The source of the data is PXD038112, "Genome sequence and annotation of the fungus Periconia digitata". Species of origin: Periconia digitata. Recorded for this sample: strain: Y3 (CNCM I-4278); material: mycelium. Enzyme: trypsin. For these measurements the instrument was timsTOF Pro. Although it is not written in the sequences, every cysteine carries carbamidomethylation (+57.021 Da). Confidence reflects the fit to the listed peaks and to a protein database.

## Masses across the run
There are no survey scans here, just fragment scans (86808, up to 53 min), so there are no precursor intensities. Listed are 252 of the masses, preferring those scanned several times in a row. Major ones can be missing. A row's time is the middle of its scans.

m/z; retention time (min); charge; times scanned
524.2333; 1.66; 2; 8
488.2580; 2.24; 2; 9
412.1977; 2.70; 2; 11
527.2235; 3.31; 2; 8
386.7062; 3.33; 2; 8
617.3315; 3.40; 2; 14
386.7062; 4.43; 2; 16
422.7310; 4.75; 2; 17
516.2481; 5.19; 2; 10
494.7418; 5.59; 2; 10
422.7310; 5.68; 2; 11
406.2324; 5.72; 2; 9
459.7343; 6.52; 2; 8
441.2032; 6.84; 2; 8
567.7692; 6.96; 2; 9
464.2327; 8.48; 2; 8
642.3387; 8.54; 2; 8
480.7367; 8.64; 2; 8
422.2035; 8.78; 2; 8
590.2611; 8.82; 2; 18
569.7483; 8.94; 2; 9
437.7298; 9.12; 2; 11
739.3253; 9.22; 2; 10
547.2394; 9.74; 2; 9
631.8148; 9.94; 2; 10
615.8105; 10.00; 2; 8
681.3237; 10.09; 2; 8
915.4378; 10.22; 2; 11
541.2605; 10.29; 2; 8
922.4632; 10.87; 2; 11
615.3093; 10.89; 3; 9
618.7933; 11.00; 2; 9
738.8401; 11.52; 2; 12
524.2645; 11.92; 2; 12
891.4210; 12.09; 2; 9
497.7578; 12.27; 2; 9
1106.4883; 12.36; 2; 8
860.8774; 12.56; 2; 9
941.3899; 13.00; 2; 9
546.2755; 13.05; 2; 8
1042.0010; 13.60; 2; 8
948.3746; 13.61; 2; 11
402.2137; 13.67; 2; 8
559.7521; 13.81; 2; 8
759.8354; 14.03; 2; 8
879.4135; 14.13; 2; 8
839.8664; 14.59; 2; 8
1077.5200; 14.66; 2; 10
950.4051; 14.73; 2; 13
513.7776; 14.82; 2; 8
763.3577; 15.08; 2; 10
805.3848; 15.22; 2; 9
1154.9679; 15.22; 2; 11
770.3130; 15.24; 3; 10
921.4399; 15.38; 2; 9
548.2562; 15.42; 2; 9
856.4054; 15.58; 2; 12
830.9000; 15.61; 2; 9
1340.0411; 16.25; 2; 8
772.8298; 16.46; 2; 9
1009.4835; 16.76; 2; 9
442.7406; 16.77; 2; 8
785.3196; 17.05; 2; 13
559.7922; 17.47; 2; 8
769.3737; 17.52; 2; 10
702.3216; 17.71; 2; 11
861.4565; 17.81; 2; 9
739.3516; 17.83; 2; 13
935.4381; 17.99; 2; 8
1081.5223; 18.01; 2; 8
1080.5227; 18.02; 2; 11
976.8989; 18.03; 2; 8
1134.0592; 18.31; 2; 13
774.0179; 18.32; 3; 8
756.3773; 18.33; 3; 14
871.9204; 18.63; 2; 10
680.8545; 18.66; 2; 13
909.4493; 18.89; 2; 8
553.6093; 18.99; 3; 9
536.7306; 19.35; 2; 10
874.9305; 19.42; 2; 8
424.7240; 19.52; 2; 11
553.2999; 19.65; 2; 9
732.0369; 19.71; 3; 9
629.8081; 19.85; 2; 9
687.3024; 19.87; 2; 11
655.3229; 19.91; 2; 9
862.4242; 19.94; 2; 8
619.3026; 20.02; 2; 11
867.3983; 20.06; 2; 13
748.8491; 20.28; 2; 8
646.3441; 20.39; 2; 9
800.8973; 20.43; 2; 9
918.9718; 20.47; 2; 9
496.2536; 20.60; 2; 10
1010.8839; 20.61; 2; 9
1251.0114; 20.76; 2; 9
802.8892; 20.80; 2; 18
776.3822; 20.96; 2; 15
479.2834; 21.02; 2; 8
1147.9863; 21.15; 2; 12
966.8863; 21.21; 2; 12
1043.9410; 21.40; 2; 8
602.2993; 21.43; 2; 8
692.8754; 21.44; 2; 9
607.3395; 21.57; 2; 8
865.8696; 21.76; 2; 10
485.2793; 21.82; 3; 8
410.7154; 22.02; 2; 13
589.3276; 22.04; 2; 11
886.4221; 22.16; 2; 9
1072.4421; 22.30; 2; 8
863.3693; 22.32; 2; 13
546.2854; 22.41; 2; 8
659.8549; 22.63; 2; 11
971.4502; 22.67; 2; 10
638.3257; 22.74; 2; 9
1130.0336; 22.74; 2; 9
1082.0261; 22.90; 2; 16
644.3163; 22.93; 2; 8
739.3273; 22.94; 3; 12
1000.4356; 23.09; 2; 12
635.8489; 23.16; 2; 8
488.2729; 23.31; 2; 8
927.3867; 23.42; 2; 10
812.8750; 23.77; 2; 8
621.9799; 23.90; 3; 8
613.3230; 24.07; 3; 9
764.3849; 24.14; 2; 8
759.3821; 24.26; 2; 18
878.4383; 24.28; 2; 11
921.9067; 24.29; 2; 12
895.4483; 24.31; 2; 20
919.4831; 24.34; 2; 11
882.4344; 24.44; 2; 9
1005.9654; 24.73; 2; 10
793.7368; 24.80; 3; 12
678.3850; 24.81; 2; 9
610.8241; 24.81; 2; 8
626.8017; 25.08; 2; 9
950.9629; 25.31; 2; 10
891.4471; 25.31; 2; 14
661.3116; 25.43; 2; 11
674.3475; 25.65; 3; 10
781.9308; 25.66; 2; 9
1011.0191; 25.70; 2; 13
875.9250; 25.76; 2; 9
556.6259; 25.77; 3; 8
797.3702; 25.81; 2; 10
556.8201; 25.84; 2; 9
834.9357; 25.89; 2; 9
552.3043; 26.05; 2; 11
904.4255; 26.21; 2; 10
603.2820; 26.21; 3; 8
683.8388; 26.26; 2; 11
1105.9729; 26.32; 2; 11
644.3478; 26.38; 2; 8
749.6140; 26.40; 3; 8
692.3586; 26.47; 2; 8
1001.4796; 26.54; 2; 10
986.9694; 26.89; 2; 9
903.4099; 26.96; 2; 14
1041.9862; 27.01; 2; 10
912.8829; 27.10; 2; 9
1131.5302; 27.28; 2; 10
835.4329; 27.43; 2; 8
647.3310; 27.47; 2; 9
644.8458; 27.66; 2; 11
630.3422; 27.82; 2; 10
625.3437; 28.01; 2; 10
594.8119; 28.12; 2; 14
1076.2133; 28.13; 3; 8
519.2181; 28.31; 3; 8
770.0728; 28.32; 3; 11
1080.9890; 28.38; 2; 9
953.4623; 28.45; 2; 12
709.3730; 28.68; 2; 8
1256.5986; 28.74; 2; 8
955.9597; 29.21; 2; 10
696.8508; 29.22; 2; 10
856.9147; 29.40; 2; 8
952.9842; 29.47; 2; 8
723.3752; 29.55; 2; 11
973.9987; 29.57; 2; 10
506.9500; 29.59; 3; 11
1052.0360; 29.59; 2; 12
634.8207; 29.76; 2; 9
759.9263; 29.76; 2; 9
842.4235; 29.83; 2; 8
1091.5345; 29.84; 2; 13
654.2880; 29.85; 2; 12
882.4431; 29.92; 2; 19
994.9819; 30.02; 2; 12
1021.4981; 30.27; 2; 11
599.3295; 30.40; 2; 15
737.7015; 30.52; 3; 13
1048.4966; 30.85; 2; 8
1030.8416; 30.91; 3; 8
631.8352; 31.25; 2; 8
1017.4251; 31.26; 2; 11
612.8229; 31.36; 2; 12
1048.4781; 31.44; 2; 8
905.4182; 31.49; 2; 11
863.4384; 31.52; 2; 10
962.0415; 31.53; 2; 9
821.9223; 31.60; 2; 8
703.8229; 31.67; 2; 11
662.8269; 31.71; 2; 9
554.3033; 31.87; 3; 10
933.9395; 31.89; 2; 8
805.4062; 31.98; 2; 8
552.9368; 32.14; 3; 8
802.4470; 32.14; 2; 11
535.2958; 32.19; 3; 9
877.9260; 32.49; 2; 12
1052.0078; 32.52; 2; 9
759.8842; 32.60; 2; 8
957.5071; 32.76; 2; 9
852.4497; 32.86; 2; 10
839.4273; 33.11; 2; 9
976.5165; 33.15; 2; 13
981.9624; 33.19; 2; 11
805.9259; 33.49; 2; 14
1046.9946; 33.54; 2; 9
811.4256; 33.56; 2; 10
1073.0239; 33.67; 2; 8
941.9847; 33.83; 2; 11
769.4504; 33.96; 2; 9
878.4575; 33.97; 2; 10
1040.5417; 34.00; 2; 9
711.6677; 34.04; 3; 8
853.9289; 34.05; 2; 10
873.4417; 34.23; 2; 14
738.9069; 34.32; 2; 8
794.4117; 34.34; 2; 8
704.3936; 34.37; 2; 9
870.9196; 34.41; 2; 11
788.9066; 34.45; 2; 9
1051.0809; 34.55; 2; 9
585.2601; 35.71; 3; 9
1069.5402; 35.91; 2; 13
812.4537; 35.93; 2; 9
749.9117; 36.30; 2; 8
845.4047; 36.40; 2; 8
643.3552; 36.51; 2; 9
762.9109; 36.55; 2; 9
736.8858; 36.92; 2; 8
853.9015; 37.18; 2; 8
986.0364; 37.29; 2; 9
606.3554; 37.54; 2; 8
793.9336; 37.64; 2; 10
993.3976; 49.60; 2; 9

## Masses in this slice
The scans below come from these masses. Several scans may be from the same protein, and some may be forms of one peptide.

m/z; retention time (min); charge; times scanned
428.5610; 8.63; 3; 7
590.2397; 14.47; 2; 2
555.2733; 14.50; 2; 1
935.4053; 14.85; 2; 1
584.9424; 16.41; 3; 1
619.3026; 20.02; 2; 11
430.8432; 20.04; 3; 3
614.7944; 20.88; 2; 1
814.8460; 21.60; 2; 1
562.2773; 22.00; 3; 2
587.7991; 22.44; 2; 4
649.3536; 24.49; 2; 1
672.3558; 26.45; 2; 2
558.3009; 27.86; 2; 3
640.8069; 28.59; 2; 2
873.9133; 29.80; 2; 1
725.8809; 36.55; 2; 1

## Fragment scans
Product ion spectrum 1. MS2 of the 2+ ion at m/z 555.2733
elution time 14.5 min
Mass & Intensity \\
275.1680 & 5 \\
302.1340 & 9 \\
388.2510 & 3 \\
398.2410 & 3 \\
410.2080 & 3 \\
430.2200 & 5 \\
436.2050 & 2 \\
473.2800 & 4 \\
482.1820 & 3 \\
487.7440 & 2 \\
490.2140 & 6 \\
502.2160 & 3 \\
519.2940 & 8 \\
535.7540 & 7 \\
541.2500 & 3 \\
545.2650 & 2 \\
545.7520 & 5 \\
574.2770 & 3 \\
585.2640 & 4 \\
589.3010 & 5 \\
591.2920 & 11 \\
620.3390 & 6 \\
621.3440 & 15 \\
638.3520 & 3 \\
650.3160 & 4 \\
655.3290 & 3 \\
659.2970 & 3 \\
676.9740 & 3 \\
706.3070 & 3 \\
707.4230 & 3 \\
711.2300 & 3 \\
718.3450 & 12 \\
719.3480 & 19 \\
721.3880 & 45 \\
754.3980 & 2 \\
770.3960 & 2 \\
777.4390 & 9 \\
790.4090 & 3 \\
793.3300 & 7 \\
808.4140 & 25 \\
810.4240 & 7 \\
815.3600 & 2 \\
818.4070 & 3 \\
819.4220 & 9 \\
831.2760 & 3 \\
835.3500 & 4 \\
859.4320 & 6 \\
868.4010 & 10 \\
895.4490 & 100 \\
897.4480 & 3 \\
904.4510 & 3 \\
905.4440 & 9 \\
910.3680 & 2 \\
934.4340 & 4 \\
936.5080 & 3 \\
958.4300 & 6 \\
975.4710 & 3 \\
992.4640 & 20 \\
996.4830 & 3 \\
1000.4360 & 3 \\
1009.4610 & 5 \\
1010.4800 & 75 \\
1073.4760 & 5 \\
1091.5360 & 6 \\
Interpreted peaks: 275.1680 [y3], 388.2510 [y4], 519.2940 [y5], 620.3390 [y6], 721.3880 [y7], 808.4140 [y8], 895.4490 [y9], 1010.4800 [y10], 302.1340 [b3], 490.2140 [b5], 790.4090 [y8-H2O], 992.4640 [y10-H2O]
Putative peptide: VDSSTTMLGAK
Posterior probability: 99%
Next best: none close
Source protein: L-lactate dehydrogenase (cytochrome) (PDIGIT_LOCUS13762, A0A9W4XYV5)

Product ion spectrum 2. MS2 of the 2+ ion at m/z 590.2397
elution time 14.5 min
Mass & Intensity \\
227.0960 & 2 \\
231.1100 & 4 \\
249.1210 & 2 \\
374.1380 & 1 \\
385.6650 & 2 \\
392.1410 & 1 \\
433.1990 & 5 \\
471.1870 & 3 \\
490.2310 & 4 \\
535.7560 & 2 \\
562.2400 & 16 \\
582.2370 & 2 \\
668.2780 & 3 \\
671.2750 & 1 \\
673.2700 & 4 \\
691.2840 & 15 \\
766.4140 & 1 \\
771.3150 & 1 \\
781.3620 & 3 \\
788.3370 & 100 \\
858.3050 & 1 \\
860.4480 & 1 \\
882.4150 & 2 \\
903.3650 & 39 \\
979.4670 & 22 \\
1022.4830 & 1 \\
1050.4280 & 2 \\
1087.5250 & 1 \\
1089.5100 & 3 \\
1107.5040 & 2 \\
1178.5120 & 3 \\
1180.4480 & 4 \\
Interpreted peaks: 433.1990 [y3], 562.2400 [y4], 691.2840 [y5], 788.3370 [y6], 903.3650 [y7], 1050.4280 [y8], 392.1410 [b3], 673.2700 [y5-H2O], 771.3150 [y6-NH3], 385.6650 [y6-H2O++], 374.1380 [b3-H2O], 471.1870 [b4-H2O], 858.3050 [b7-H2O], 249.1210 [a2]
Putative peptide: EFDPEEEER
Posterior probability: 99%
Next best: none close
Source protein: L-lactate dehydrogenase (cytochrome) (PDIGIT_LOCUS13762, A0A9W4XYV5)

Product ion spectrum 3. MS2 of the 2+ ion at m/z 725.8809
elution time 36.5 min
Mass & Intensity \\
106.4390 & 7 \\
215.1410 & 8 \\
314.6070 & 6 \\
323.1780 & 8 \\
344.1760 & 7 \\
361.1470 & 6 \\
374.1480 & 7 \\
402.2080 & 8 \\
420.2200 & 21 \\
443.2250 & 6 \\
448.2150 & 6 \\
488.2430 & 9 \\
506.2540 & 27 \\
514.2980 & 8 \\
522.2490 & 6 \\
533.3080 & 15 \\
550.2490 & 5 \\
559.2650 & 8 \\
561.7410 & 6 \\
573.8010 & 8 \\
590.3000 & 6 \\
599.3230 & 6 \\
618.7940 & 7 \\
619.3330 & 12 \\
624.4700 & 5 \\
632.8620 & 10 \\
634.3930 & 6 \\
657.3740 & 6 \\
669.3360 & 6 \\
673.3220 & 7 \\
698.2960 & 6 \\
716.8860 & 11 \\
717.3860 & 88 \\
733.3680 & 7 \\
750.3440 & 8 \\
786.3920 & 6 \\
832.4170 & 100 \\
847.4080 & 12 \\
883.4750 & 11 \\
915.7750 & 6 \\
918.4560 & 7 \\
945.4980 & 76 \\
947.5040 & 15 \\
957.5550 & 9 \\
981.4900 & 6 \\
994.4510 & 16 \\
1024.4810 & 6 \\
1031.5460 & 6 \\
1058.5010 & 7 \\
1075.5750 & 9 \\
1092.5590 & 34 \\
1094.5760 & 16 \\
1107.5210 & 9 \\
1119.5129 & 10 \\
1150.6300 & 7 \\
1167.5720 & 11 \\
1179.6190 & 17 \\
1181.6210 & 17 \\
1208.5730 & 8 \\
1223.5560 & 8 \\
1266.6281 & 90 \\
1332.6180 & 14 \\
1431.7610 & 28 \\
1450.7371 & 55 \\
Interpreted peaks: 420.2200 [y3], 533.3080 [y4], 717.3860 [y6], 832.4170 [y7], 945.4980 [y8], 1092.5590 [y9], 1179.6190 [y10], 590.3000 [y10++], 1266.6281 [y11], 506.2540 [b5], 619.3330 [b6], 918.4560 [b9], 1031.5460 [b10], 402.2080 [y3-H2O], 488.2430 [b5-H2O], 716.8860 [p-H2O++]
Putative peptide: AISSFIDPSLSWK
Posterior probability: 99%
Next best: none close
Source protein: L-lactate dehydrogenase (cytochrome) (PDIGIT_LOCUS13762, A0A9W4XYV5)

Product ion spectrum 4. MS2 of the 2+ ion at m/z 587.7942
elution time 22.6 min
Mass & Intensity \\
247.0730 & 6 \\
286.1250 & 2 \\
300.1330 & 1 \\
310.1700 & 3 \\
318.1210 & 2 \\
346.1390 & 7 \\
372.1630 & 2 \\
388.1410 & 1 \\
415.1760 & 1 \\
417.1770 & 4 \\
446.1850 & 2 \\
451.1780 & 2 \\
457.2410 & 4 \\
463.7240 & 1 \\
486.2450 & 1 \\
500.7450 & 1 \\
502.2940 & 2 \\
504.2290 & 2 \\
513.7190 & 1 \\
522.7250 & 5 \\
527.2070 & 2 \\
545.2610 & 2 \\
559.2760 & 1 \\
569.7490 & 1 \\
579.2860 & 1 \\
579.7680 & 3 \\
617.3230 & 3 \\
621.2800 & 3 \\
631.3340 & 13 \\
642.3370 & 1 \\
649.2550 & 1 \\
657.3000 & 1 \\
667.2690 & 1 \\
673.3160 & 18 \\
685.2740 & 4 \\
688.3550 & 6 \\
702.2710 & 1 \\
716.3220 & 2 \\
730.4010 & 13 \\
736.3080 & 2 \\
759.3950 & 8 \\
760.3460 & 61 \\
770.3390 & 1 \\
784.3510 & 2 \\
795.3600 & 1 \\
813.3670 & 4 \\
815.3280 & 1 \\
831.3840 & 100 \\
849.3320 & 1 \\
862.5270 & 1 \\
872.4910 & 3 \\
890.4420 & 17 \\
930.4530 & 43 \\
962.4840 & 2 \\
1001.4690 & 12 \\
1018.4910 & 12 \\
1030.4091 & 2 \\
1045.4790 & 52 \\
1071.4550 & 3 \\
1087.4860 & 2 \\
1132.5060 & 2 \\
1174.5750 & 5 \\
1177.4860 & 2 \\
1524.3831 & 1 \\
Interpreted peaks: 502.2940 [y4], 631.3340 [y5], 730.4010 [y6], 890.4420 [y7], 1018.4910 [y8], 559.2760 [y9++], 1001.4690 [y8-NH3], 500.7450 [y8-H2O++], 579.2860 [p-NH3++], 1174.5750 [p]
Putative peptide: GVQCVEDVIR
Posterior probability: 99%
Next best: none close
Source protein: L-lactate dehydrogenase (cytochrome) (PDIGIT_LOCUS13762, A0A9W4XYV5)

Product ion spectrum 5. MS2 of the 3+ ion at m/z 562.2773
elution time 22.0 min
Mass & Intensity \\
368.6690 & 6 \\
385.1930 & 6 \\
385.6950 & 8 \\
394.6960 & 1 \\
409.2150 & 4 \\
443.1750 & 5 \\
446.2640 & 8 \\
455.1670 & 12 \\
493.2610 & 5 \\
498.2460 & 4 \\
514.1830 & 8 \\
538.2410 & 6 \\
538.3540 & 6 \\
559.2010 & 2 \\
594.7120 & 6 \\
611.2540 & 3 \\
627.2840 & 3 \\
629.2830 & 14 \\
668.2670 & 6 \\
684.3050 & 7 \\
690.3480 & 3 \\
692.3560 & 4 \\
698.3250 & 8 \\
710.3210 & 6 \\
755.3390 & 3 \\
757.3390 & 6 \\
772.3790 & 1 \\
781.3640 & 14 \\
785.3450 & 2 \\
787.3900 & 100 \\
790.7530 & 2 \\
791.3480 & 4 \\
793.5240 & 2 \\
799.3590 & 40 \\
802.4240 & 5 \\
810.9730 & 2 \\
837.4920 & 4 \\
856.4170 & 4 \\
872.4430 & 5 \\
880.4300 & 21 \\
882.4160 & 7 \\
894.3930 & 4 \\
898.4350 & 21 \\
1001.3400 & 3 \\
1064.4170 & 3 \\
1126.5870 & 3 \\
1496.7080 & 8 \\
Interpreted peaks: 446.2640 [y4], 690.3480 [y6], 787.3900 [y7], 627.2840 [b6], 698.3250 [b7], 799.3590 [b8], 898.4350 [b9], 498.2460 [b10++], 385.1930 [y7-H2O++], 385.6950 [y7-NH3++], 1496.7080 [y14-H2O], 781.3640 [b8-H2O], 880.4300 [b9-H2O], 443.1750 [int(PEDT)]
Putative peptide: GLSMHTATVPEDTLGR
Posterior probability: 90%
Next best: none close
Source protein: L-lactate dehydrogenase (cytochrome) (PDIGIT_LOCUS13762, A0A9W4XYV5)

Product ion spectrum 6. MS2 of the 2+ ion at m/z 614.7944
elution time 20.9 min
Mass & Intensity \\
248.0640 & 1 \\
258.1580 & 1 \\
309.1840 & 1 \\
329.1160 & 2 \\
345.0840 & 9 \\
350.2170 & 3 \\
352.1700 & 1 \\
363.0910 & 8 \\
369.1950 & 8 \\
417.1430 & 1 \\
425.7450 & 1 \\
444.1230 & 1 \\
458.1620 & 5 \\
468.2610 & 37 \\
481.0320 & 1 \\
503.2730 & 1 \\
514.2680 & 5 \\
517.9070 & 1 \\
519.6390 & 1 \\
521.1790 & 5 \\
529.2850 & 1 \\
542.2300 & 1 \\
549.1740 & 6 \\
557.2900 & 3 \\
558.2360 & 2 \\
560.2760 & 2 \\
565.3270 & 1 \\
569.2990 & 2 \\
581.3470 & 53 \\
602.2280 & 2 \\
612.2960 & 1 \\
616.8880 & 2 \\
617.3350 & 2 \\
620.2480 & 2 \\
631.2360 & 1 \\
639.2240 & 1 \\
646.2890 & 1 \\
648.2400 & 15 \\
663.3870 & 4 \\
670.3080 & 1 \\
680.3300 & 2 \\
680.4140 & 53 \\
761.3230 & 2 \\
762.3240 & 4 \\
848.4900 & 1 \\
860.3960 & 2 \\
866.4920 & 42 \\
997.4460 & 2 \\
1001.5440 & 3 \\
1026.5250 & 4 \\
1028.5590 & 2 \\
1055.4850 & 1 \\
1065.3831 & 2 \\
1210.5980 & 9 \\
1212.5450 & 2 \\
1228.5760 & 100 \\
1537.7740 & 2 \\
Interpreted peaks: 369.1950 [y3], 468.2610 [y4], 581.3470 [y5], 680.4140 [y6], 866.4920 [y7], 1026.5250 [y8], 557.2900 [y9++], 363.0910 [b3], 549.1740 [b4], 648.2400 [b5], 761.3230 [b6], 860.3960 [b7], 997.4460 [b8], 352.1700 [y3-NH3], 663.3870 [y6-NH3], 345.0840 [b3-H2O], 521.1790 [a4], 620.2480 [a5], 1228.5760 [p], 350.2170 [int(IVH)]
Putative peptide: DSCWVIVHGR
Posterior probability: 99%
Next best: none close
Source protein: L-lactate dehydrogenase (cytochrome) (PDIGIT_LOCUS13762, A0A9W4XYV5)

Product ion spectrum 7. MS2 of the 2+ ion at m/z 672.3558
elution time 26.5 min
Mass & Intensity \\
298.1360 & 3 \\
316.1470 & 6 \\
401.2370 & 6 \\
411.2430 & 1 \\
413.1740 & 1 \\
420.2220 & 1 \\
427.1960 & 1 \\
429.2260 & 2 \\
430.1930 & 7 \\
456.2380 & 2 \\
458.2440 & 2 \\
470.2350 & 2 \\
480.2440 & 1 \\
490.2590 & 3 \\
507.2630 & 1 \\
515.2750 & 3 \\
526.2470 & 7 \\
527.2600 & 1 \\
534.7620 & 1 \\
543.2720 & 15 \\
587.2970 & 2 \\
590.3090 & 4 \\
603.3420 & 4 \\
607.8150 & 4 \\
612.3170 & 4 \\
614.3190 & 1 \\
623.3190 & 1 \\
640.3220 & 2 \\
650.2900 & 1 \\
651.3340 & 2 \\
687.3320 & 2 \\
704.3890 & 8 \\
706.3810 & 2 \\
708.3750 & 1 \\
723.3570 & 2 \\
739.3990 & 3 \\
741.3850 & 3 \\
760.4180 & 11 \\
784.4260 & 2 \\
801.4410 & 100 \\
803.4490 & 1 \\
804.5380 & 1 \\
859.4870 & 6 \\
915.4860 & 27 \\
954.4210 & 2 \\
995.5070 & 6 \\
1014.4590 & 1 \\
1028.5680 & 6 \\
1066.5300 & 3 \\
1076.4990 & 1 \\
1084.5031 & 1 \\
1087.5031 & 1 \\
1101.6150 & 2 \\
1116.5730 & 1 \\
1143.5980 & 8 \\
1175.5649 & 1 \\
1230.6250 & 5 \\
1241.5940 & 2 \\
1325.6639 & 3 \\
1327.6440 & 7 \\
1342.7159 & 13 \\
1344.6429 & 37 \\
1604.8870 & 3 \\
Interpreted peaks: 490.2590 [y4], 603.3420 [y5], 704.3890 [y6], 801.4410 [y7], 915.4860 [y8], 458.2440 [y8++], 1028.5680 [y9], 1143.5980 [y10], 1230.6250 [y11], 316.1470 [b3], 429.2260 [b4], 543.2720 [b5], 640.3220 [b6], 741.3850 [b7], 784.4260 [y7-NH3], 298.1360 [b3-H2O], 526.2470 [b5-NH3], 723.3570 [b7-H2O], 401.2370 [a4], 515.2750 [a5], 430.1930 [int(SDLN)]
Putative peptide: ISDLNPTLVDTR
Posterior probability: 99%
Next best: none close
Source protein: L-lactate dehydrogenase (cytochrome) (PDIGIT_LOCUS13762, A0A9W4XYV5)

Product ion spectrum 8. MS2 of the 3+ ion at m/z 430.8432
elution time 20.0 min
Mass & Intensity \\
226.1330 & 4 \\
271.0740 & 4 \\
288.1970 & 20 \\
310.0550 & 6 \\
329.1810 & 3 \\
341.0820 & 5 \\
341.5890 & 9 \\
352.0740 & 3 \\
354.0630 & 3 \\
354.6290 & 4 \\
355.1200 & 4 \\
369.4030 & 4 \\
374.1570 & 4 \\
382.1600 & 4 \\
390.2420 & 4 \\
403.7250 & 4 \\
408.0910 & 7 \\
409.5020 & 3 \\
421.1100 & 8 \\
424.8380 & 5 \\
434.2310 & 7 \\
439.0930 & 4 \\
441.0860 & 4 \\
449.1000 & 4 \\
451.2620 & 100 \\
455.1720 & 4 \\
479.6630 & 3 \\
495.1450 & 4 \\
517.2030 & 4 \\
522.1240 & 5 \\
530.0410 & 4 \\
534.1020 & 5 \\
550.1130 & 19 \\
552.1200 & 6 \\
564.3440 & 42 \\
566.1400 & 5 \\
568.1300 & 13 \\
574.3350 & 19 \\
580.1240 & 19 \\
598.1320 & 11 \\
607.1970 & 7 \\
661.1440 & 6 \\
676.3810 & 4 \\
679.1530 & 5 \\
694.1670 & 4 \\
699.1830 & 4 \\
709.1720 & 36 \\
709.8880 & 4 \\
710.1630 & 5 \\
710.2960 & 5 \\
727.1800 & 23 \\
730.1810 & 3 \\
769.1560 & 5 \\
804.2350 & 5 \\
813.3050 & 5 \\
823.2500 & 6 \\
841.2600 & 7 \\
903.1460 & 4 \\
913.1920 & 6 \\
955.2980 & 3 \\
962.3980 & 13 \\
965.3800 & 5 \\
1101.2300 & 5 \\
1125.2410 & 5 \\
Interpreted peaks: 288.1970 [y2], 451.2620 [y3], 226.1330 [y3++], 564.3440 [y4], 962.3980 [y7], 517.2030 [y8++], 598.1320 [b5], 727.1800 [b6], 434.2310 [y3-NH3], 580.1240 [b5-H2O], 709.1720 [b6-H2O], 424.8380 [p-H2O+++]
Putative peptide: EQASEELYIR plus an iron(III) ion in place of three protons (+52.911 Da), site not determined
Posterior probability: 85%
Next best: none close
Source protein: ATPase inhibitor, mitochondrial (PDIGIT_LOCUS12875, A0A9W4XYH5)

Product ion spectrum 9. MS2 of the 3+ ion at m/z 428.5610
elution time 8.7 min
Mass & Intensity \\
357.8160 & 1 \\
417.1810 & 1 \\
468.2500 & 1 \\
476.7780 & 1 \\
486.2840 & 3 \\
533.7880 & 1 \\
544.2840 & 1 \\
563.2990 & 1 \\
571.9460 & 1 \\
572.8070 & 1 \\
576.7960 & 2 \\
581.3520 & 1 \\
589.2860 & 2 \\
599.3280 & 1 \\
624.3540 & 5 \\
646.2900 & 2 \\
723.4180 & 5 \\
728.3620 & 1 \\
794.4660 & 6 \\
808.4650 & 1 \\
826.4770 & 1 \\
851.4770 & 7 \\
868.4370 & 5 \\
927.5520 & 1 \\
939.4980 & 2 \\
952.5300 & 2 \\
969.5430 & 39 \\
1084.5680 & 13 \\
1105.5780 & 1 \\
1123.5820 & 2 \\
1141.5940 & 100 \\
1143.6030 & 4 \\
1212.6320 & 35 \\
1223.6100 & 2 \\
Interpreted peaks: 969.5430 [y10], 1084.5680 [y11], 1141.5940 [y12], 1212.6320 [y13], 468.2500 [y5-NH3], 624.3540 [y6-NH3], 723.4180 [y7-NH3], 794.4660 [y8-NH3], 851.4770 [y9-NH3], 952.5300 [y10-NH3], 476.7780 [y10-NH3++], 533.7880 [y11-H2O++], 1123.5820 [y12-H2O]
Putative peptide: AAGDTGAVRPGGVR
Posterior probability: 35%
Next best: none close
Source protein: ATPase inhibitor, mitochondrial (PDIGIT_LOCUS12875, A0A9W4XYH5), if the peptide is right

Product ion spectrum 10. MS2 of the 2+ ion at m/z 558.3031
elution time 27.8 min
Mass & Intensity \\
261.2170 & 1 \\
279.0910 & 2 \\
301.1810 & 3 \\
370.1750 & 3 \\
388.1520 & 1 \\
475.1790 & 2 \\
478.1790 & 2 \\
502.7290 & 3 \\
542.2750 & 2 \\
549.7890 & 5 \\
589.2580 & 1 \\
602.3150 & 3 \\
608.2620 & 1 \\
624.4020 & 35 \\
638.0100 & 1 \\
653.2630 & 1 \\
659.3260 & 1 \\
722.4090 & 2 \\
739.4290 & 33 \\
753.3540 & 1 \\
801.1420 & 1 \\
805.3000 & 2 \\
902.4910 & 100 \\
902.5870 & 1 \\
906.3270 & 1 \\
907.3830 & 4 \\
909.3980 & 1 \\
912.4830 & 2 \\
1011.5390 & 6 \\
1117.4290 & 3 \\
Interpreted peaks: 624.4020 [y6], 739.4290 [y7], 902.4910 [y8], 589.2580 [b5], 722.4090 [y7-NH3], 475.1790 [b4-NH3], 549.7890 [p-NH3++]
Putative peptide: NVYDPLIGPK
Posterior probability: 90%
Next best: none close
Source protein: L-lactate dehydrogenase (cytochrome) (PDIGIT_LOCUS13762, A0A9W4XYV5)

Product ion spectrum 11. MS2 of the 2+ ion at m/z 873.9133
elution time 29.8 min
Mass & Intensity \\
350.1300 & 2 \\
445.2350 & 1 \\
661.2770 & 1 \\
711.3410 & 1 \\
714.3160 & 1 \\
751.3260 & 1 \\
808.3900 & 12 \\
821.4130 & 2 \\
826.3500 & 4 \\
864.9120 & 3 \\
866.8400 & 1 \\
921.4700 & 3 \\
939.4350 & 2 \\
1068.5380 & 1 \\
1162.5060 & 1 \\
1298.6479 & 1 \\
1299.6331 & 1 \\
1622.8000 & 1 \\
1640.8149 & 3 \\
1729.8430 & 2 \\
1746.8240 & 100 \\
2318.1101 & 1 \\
Interpreted peaks: 445.2350 [y5], 711.3410 [y7], 808.3900 [y8], 921.4700 [y9], 1068.5380 [y10], 1298.6479 [y12], 350.1300 [b3], 826.3500 [b7], 939.4350 [b8], 661.2770 [b6-H2O], 864.9120 [p-H2O++], 1746.8240 [p]
Putative peptide: AYDVTEFLPEHPGGSK
Posterior probability: 90%
Next best: none close
Source protein: L-lactate dehydrogenase (cytochrome) (PDIGIT_LOCUS13762, A0A9W4XYV5)

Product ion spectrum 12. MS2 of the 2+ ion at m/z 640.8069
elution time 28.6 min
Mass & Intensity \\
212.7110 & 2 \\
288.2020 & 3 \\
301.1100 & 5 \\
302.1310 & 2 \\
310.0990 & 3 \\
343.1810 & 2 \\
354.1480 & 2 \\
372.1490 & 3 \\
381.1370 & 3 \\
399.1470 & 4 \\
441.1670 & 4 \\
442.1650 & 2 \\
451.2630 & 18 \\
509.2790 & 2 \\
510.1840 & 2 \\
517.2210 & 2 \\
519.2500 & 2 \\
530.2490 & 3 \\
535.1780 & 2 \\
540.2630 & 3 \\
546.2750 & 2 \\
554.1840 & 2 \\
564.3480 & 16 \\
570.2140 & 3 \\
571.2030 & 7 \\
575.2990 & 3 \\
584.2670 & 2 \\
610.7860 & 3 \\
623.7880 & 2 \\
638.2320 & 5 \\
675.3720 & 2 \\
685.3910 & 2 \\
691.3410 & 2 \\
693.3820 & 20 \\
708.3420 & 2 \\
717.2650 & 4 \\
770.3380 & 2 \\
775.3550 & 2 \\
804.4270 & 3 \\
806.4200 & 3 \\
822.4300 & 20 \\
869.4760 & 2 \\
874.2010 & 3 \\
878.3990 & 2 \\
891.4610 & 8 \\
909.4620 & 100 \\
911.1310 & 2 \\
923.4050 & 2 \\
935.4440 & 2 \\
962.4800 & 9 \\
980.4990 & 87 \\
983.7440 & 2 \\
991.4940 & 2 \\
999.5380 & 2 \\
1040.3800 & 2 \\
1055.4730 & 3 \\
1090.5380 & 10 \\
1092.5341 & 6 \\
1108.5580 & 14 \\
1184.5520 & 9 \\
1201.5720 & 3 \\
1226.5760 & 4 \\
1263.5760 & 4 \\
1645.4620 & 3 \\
Compared with scan 8, this peptide measures about 9.91 Da lighter. Recurring here: scan 8's y2, y3 and y4. Shifted by that mass: that scan's b6 to 717.2650.
Interpreted peaks: 288.2020 [y2], 451.2630 [y3], 564.3480 [y4], 693.3820 [y5], 822.4300 [y6], 909.4620 [y7], 980.4990 [y8], 1108.5580 [y9], 301.1100 [b2], 372.1490 [b3], 717.2650 [b6], 675.3720 [y5-H2O], 804.4270 [y6-H2O], 962.4800 [y8-H2O], 1090.5380 [y9-H2O], 441.1670 [b4-H2O], 570.2140 [b5-H2O]
Putative peptide: [Carbamyl]-EQASEELYIR
Posterior probability: 90%
Next best: none close
Source protein: ATPase inhibitor, mitochondrial (PDIGIT_LOCUS12875, A0A9W4XYH5)

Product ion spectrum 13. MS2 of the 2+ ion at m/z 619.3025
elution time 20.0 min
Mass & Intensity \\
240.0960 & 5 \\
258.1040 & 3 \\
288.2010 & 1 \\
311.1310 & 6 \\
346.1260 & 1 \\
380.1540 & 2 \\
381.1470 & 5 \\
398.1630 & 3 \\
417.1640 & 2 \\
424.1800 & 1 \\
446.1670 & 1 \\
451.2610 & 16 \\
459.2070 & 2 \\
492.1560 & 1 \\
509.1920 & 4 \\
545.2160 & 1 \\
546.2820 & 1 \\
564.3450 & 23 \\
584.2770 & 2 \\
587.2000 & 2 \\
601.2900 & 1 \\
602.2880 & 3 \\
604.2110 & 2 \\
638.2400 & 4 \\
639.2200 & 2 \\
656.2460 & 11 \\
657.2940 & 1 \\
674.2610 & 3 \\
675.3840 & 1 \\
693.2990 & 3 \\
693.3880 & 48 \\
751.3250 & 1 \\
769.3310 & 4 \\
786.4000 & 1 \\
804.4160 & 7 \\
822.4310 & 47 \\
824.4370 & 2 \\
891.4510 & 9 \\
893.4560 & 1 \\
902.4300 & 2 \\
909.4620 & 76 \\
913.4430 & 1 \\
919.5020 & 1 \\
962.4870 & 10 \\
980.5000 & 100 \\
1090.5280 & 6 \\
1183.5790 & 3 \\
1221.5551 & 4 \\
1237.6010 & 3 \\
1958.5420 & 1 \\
Compared with scan 12, the neutral mass is about 43.01 Da lighter. Shared peaks include that scan's y2, y3, y4, y5, y6, y7 and y8. Moved by the same mass: that scan's b2 to 258.1040, b6 to 674.2610.
Interpreted peaks: 288.2010 [y2], 451.2610 [y3], 564.3450 [y4], 693.3880 [y5], 822.4310 [y6], 909.4620 [y7], 980.5000 [y8], 258.1040 [b2], 545.2160 [b5], 674.2610 [b6], 675.3840 [y5-H2O], 804.4160 [y6-H2O], 891.4510 [y7-H2O], 962.4870 [y8-H2O], 240.0960 [b2-H2O], 311.1310 [b3-H2O], 398.1630 [b4-H2O], 656.2460 [b6-H2O], 769.3310 [b7-H2O], 1237.6010 [p], 459.2070 [int(SEEL)]
Putative peptide: EQASEELYIR
Posterior probability: 99%
Next best: none close
Source protein: ATPase inhibitor, mitochondrial (PDIGIT_LOCUS12875, A0A9W4XYH5)

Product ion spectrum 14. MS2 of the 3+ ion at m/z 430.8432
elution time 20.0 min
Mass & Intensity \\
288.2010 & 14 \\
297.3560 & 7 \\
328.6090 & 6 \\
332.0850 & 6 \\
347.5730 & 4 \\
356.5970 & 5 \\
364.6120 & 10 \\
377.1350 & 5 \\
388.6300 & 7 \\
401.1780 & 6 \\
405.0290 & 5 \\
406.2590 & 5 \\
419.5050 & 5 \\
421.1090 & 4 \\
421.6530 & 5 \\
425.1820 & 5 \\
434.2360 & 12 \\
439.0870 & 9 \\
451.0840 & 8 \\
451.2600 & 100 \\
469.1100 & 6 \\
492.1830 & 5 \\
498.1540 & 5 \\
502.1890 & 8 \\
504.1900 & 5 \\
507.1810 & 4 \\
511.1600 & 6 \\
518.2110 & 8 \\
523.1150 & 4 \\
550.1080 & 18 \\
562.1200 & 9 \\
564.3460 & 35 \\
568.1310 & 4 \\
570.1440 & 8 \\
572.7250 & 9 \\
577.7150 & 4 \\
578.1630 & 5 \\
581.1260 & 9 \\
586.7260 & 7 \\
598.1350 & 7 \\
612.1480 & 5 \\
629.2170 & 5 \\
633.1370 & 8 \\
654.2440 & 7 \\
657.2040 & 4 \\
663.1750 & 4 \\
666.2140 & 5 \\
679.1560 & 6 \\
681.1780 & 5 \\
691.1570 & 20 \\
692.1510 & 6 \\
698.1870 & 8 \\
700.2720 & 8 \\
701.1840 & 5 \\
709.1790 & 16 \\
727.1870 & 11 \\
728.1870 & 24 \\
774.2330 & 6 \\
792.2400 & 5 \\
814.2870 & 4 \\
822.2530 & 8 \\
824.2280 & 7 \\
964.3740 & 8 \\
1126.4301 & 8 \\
Interpreted peaks: no ion series assigned
Putative peptide: none found

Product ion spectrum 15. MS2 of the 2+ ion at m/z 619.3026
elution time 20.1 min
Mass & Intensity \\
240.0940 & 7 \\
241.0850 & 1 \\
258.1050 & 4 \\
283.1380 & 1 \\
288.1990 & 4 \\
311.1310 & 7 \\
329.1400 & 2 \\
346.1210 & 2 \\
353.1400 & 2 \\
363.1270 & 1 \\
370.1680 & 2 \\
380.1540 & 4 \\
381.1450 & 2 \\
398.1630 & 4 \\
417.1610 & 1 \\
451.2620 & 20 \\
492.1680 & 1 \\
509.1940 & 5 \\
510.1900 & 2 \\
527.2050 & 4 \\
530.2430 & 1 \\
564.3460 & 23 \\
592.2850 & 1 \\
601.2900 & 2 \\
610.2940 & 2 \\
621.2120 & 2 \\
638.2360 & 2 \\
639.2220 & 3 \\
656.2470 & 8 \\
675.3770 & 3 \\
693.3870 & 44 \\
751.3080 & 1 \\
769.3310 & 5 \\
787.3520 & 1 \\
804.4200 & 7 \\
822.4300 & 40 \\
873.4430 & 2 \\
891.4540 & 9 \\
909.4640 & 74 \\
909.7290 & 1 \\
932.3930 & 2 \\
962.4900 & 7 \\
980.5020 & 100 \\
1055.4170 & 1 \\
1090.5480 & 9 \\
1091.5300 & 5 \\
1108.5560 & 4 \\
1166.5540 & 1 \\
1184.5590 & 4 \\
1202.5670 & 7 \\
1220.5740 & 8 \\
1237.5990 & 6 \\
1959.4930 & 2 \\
The same precursor as scan 13 and at about the same time. Shared peaks include scan 13's b2, y2, y3, y4, y5, y6, y7 and y8.
Interpreted peaks: 288.1990 [y2], 451.2620 [y3], 564.3460 [y4], 693.3870 [y5], 822.4300 [y6], 909.4640 [y7], 980.5020 [y8], 1108.5560 [y9], 258.1050 [b2], 329.1400 [b3], 787.3520 [b7], 675.3770 [y5-H2O], 804.4200 [y6-H2O], 891.4540 [y7-H2O], 962.4900 [y8-H2O], 1090.5480 [y9-H2O], 1091.5300 [y9-NH3], 240.0940 [b2-H2O], 241.0850 [b2-NH3], 311.1310 [b3-H2O], 398.1630 [b4-H2O], 527.2050 [b5-H2O], 656.2470 [b6-H2O], 769.3310 [b7-H2O], 932.3930 [b8-H2O], 610.2940 [p-H2O++], 1237.5990 [p], 346.1210 [int(SEE)], 417.1610 [int(ASEE)]
Putative peptide: EQASEELYIR
Posterior probability: 99%
Next best: none close
Source protein: ATPase inhibitor, mitochondrial (PDIGIT_LOCUS12875, A0A9W4XYH5)

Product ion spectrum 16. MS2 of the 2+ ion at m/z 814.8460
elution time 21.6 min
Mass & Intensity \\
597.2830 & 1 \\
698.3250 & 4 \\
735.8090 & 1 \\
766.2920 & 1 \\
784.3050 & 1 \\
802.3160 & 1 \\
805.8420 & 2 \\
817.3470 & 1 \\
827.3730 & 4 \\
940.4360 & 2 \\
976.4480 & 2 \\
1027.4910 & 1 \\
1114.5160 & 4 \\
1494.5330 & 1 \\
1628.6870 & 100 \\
Interpreted peaks: no ion series assigned
Putative peptide: no reliable match

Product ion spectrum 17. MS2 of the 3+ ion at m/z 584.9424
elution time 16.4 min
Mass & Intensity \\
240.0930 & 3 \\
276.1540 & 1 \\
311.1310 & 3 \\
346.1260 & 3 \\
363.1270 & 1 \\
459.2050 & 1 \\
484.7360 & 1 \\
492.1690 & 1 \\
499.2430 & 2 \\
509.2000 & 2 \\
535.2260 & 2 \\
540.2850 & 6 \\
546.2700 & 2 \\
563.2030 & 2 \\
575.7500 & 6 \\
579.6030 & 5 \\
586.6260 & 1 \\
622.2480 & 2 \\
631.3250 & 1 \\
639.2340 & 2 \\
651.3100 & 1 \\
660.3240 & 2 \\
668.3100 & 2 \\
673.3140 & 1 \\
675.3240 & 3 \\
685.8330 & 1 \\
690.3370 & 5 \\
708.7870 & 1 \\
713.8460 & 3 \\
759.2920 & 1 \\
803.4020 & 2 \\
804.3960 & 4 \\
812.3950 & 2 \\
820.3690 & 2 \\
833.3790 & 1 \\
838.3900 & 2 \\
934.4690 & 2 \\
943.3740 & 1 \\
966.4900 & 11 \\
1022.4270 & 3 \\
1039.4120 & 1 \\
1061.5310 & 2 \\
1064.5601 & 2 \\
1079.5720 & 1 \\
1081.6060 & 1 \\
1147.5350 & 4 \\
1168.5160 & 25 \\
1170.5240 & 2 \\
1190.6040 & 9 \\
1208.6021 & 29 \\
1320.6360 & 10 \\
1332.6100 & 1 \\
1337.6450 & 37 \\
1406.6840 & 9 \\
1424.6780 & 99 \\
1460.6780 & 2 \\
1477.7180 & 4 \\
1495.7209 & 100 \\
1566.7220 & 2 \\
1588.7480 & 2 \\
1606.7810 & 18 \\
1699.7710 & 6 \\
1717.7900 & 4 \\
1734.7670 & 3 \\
Against scan 15, the neutral mass is about 515.21 Da heavier. Shifted by that mass: scan 15's y3 to 966.4900 (y7 here), y4 to 1079.5720 (y8 here), y5 to 1208.6021 (y9 here), y6 to 1337.6450 (y10 here), y7 to 1424.6780 (y11 here).
Interpreted peaks: 276.1540 [y2], 690.3370 [y5], 966.4900 [y7], 1079.5720 [y8], 540.2850 [y8++], 1208.6021 [y9], 1337.6450 [y10], 1424.6780 [y11], 1495.7209 [y12], 499.2430 [y12+++], 812.3950 [y13++], 673.3140 [y5-NH3], 1190.6040 [y9-H2O], 1320.6360 [y10-NH3], 660.3240 [y10-H2O++], 1406.6840 [y11-H2O], 1477.7180 [y12-H2O], 1606.7810 [y13-NH3], 803.4020 [y13-H2O++], 240.0930 [b2-H2O], 311.1310 [b3-H2O], 1460.6780 [b12-NH3], 459.2050 [int(SEEL)]
Putative peptide: EQASEELYIREEEK
Posterior probability: 99%
Next best: none close
Source protein: ATPase inhibitor, mitochondrial (PDIGIT_LOCUS12875, A0A9W4XYH5)

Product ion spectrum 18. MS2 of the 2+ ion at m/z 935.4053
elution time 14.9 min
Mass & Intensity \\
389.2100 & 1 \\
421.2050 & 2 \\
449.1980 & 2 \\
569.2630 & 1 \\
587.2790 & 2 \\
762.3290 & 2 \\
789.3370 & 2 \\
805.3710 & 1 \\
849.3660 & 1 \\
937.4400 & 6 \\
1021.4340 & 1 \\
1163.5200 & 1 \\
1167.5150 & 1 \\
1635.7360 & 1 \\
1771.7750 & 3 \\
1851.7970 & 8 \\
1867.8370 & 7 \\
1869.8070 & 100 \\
Interpreted peaks: 389.2100 [y3], 762.3290 [y7], 849.3660 [y8], 1163.5200 [y11], 449.1980 [b4], 789.3370 [b8-NH3], 421.2050 [a4], 1869.8070 [p]
Putative peptide: FSDVGSNVQSSSGNDVDR
Posterior probability: 90%
Next best: none close
Source protein: L-lactate dehydrogenase (cytochrome) (PDIGIT_LOCUS13762, A0A9W4XYV5)

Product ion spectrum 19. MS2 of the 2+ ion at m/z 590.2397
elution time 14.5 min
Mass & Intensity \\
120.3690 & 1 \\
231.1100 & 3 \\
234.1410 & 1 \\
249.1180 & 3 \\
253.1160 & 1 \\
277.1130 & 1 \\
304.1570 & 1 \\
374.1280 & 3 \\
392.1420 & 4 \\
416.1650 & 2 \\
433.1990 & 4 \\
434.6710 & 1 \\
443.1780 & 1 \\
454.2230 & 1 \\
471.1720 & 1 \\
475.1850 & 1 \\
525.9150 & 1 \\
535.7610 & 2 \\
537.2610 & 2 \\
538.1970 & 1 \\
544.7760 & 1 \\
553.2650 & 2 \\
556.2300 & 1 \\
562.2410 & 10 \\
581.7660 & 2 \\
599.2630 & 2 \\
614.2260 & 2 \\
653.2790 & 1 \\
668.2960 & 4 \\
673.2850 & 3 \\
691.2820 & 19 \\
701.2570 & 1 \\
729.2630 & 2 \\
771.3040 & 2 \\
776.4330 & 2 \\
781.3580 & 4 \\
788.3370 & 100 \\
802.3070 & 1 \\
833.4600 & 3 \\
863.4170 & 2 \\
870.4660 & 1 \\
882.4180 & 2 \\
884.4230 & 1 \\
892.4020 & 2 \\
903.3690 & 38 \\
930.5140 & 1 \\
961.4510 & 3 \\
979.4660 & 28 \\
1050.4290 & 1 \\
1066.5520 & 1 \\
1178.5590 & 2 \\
Same precursor as scan 2 and at about the same time. Recurring here: scan 2's b3, y3, y4, y5, y6, y7 and y8.
Interpreted peaks: 304.1570 [y2], 433.1990 [y3], 562.2410 [y4], 691.2820 [y5], 788.3370 [y6], 903.3690 [y7], 1050.4290 [y8], 277.1130 [b2], 392.1420 [b3], 771.3040 [y6-NH3], 443.1780 [y7-H2O++], 374.1280 [b3-H2O], 729.2630 [b6-H2O], 249.1180 [a2], 614.2260 [int(PEEEE)]
Putative peptide: EFDPEEEER
Posterior probability: 99%
Next best: none close
Source protein: L-lactate dehydrogenase (cytochrome) (PDIGIT_LOCUS13762, A0A9W4XYV5)

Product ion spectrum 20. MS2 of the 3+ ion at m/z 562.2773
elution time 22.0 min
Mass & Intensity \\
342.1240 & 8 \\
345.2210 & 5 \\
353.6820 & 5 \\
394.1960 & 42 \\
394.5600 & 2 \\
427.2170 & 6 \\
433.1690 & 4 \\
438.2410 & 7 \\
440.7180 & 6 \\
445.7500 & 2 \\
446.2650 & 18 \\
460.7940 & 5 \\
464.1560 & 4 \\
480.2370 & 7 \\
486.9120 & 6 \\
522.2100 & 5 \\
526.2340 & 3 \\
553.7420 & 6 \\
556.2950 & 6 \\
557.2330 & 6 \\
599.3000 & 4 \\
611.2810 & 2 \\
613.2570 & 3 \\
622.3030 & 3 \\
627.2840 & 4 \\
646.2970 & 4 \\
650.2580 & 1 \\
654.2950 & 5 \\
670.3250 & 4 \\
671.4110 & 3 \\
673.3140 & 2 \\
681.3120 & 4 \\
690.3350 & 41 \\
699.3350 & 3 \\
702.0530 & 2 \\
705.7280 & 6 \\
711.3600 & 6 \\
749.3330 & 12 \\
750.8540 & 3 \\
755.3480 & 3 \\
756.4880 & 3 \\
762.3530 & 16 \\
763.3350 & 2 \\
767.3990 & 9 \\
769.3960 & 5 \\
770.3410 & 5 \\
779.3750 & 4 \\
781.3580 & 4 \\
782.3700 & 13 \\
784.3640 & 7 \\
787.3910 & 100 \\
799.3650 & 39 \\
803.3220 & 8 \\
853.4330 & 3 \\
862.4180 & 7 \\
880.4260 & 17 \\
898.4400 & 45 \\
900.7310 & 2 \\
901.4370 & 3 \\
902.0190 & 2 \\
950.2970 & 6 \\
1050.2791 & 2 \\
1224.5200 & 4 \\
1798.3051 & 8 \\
The same precursor as scan 5 and at about the same time. Shared peaks include scan 5's b6, b8, b9, y4, y6 and y7.
Interpreted peaks: 345.2210 [y3], 446.2650 [y4], 690.3350 [y6], 787.3910 [y7], 394.1960 [y7++], 526.2340 [b5], 627.2840 [b6], 799.3650 [b8], 898.4400 [b9], 673.3140 [y6-NH3], 749.3330 [y14-NH3++], 781.3580 [b8-H2O], 880.4260 [b9-H2O], 440.7180 [b9-H2O++], 611.2810 [b12-H2O++], 342.1240 [int(PED)], 427.2170 [int(TVPE)]
Putative peptide: GLSMHTATVPEDTLGR
Posterior probability: 90%
Next best: none close
Source protein: L-lactate dehydrogenase (cytochrome) (PDIGIT_LOCUS13762, A0A9W4XYV5)

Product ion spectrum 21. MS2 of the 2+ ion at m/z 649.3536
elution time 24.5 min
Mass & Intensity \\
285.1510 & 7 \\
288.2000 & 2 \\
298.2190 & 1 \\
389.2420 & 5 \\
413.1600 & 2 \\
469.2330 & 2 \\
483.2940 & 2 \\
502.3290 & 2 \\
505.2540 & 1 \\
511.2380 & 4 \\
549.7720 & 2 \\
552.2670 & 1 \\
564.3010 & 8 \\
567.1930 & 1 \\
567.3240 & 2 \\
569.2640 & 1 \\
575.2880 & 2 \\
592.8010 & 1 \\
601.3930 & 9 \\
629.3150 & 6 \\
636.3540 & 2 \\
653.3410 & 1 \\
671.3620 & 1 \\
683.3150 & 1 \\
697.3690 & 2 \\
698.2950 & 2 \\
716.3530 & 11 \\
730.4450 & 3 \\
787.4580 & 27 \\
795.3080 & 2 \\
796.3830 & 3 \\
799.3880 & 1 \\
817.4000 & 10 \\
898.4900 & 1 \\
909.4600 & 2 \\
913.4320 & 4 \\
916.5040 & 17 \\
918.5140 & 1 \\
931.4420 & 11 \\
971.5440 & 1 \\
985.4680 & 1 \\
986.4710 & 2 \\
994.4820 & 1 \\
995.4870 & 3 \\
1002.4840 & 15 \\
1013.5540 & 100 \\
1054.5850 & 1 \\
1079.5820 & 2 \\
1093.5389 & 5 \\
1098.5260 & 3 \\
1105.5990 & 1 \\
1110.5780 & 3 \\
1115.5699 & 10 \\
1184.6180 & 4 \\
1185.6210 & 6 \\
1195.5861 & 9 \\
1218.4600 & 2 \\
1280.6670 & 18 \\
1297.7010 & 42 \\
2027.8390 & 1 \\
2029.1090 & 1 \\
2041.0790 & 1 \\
Interpreted peaks: 389.2420 [y3], 502.3290 [y4], 601.3930 [y5], 730.4450 [y6], 787.4580 [y7], 916.5040 [y8], 1013.5540 [y9], 564.3010 [y10++], 1184.6180 [y11], 592.8010 [y11++], 285.1510 [b3], 511.2380 [b5], 796.3830 [b8], 909.4600 [b9], 898.4900 [y8-H2O], 1110.5780 [y10-NH3], 1105.5990 [b11-H2O], 1297.7010 [p], 413.1600 [int(PEGE)], 1185.6210 [y11 isotope]
Putative peptide: LGNPEGEVILTR
Posterior probability: 99%
Next best: none close
Source protein: L-lactate dehydrogenase (cytochrome) (PDIGIT_LOCUS13762, A0A9W4XYV5)
Probably co-isolated: LALANTSPEDLR [z=2] - 288.2000 [y2], 671.3620 [b7], 716.3530 [y6], 817.4000 [y7], 931.4420 [y8]

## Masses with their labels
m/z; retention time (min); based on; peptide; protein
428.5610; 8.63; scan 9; AAGDTGAVRPGGVR (only a guess); ATPase inhibitor, mitochondrial (A0A9W4XYH5), if the peptide is right
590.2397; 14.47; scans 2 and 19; EFDPEEEER; L-lactate dehydrogenase (cytochrome) (A0A9W4XYV5)
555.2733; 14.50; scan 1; VDSSTTMLGAK; L-lactate dehydrogenase (cytochrome) (A0A9W4XYV5)
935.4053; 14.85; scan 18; FSDVGSNVQSSSGNDVDR; L-lactate dehydrogenase (cytochrome) (A0A9W4XYV5)
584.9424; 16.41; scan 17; EQASEELYIREEEK; ATPase inhibitor, mitochondrial (A0A9W4XYH5)
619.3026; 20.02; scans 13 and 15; EQASEELYIR; ATPase inhibitor, mitochondrial (A0A9W4XYH5)
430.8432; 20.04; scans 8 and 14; EQASEELYIR and an iron(III) ion in place of three protons (+52.911 Da), position not fixed by the fragments; ATPase inhibitor, mitochondrial (A0A9W4XYH5)
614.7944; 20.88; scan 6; DSCWVIVHGR; L-lactate dehydrogenase (cytochrome) (A0A9W4XYV5)
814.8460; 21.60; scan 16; no label; -
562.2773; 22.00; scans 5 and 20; GLSMHTATVPEDTLGR; L-lactate dehydrogenase (cytochrome) (A0A9W4XYV5)
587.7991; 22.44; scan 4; GVQCVEDVIR; L-lactate dehydrogenase (cytochrome) (A0A9W4XYV5)
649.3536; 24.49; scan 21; LGNPEGEVILTR; L-lactate dehydrogenase (cytochrome) (A0A9W4XYV5)
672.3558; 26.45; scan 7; ISDLNPTLVDTR; L-lactate dehydrogenase (cytochrome) (A0A9W4XYV5)
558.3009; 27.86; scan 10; NVYDPLIGPK; L-lactate dehydrogenase (cytochrome) (A0A9W4XYV5)
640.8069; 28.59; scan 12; [Carbamyl]-EQASEELYIR; ATPase inhibitor, mitochondrial (A0A9W4XYH5)
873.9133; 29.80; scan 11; AYDVTEFLPEHPGGSK; L-lactate dehydrogenase (cytochrome) (A0A9W4XYV5)
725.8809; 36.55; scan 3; AISSFIDPSLSWK; L-lactate dehydrogenase (cytochrome) (A0A9W4XYV5)

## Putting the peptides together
- Scans 1, 2, 3, 4, 5, 6, 7, 10, 11, 18, 19, 20 and 21: 11 peptides of L-lactate dehydrogenase (cytochrome) (PDIGIT_LOCUS13762, A0A9W4XYV5). These scans cover residues 25-50, 97-105, 173-183, 198-209, 289-306, 313-325, 342-351 and 462-499 of its 504 residues.
- Scans 8, 12, 13, 15 and 17: 2 peptides of ATPase inhibitor, mitochondrial (PDIGIT_LOCUS12875, A0A9W4XYH5). These scans cover residues 47-60 of its 90 residues. Scan 9 may belong here too.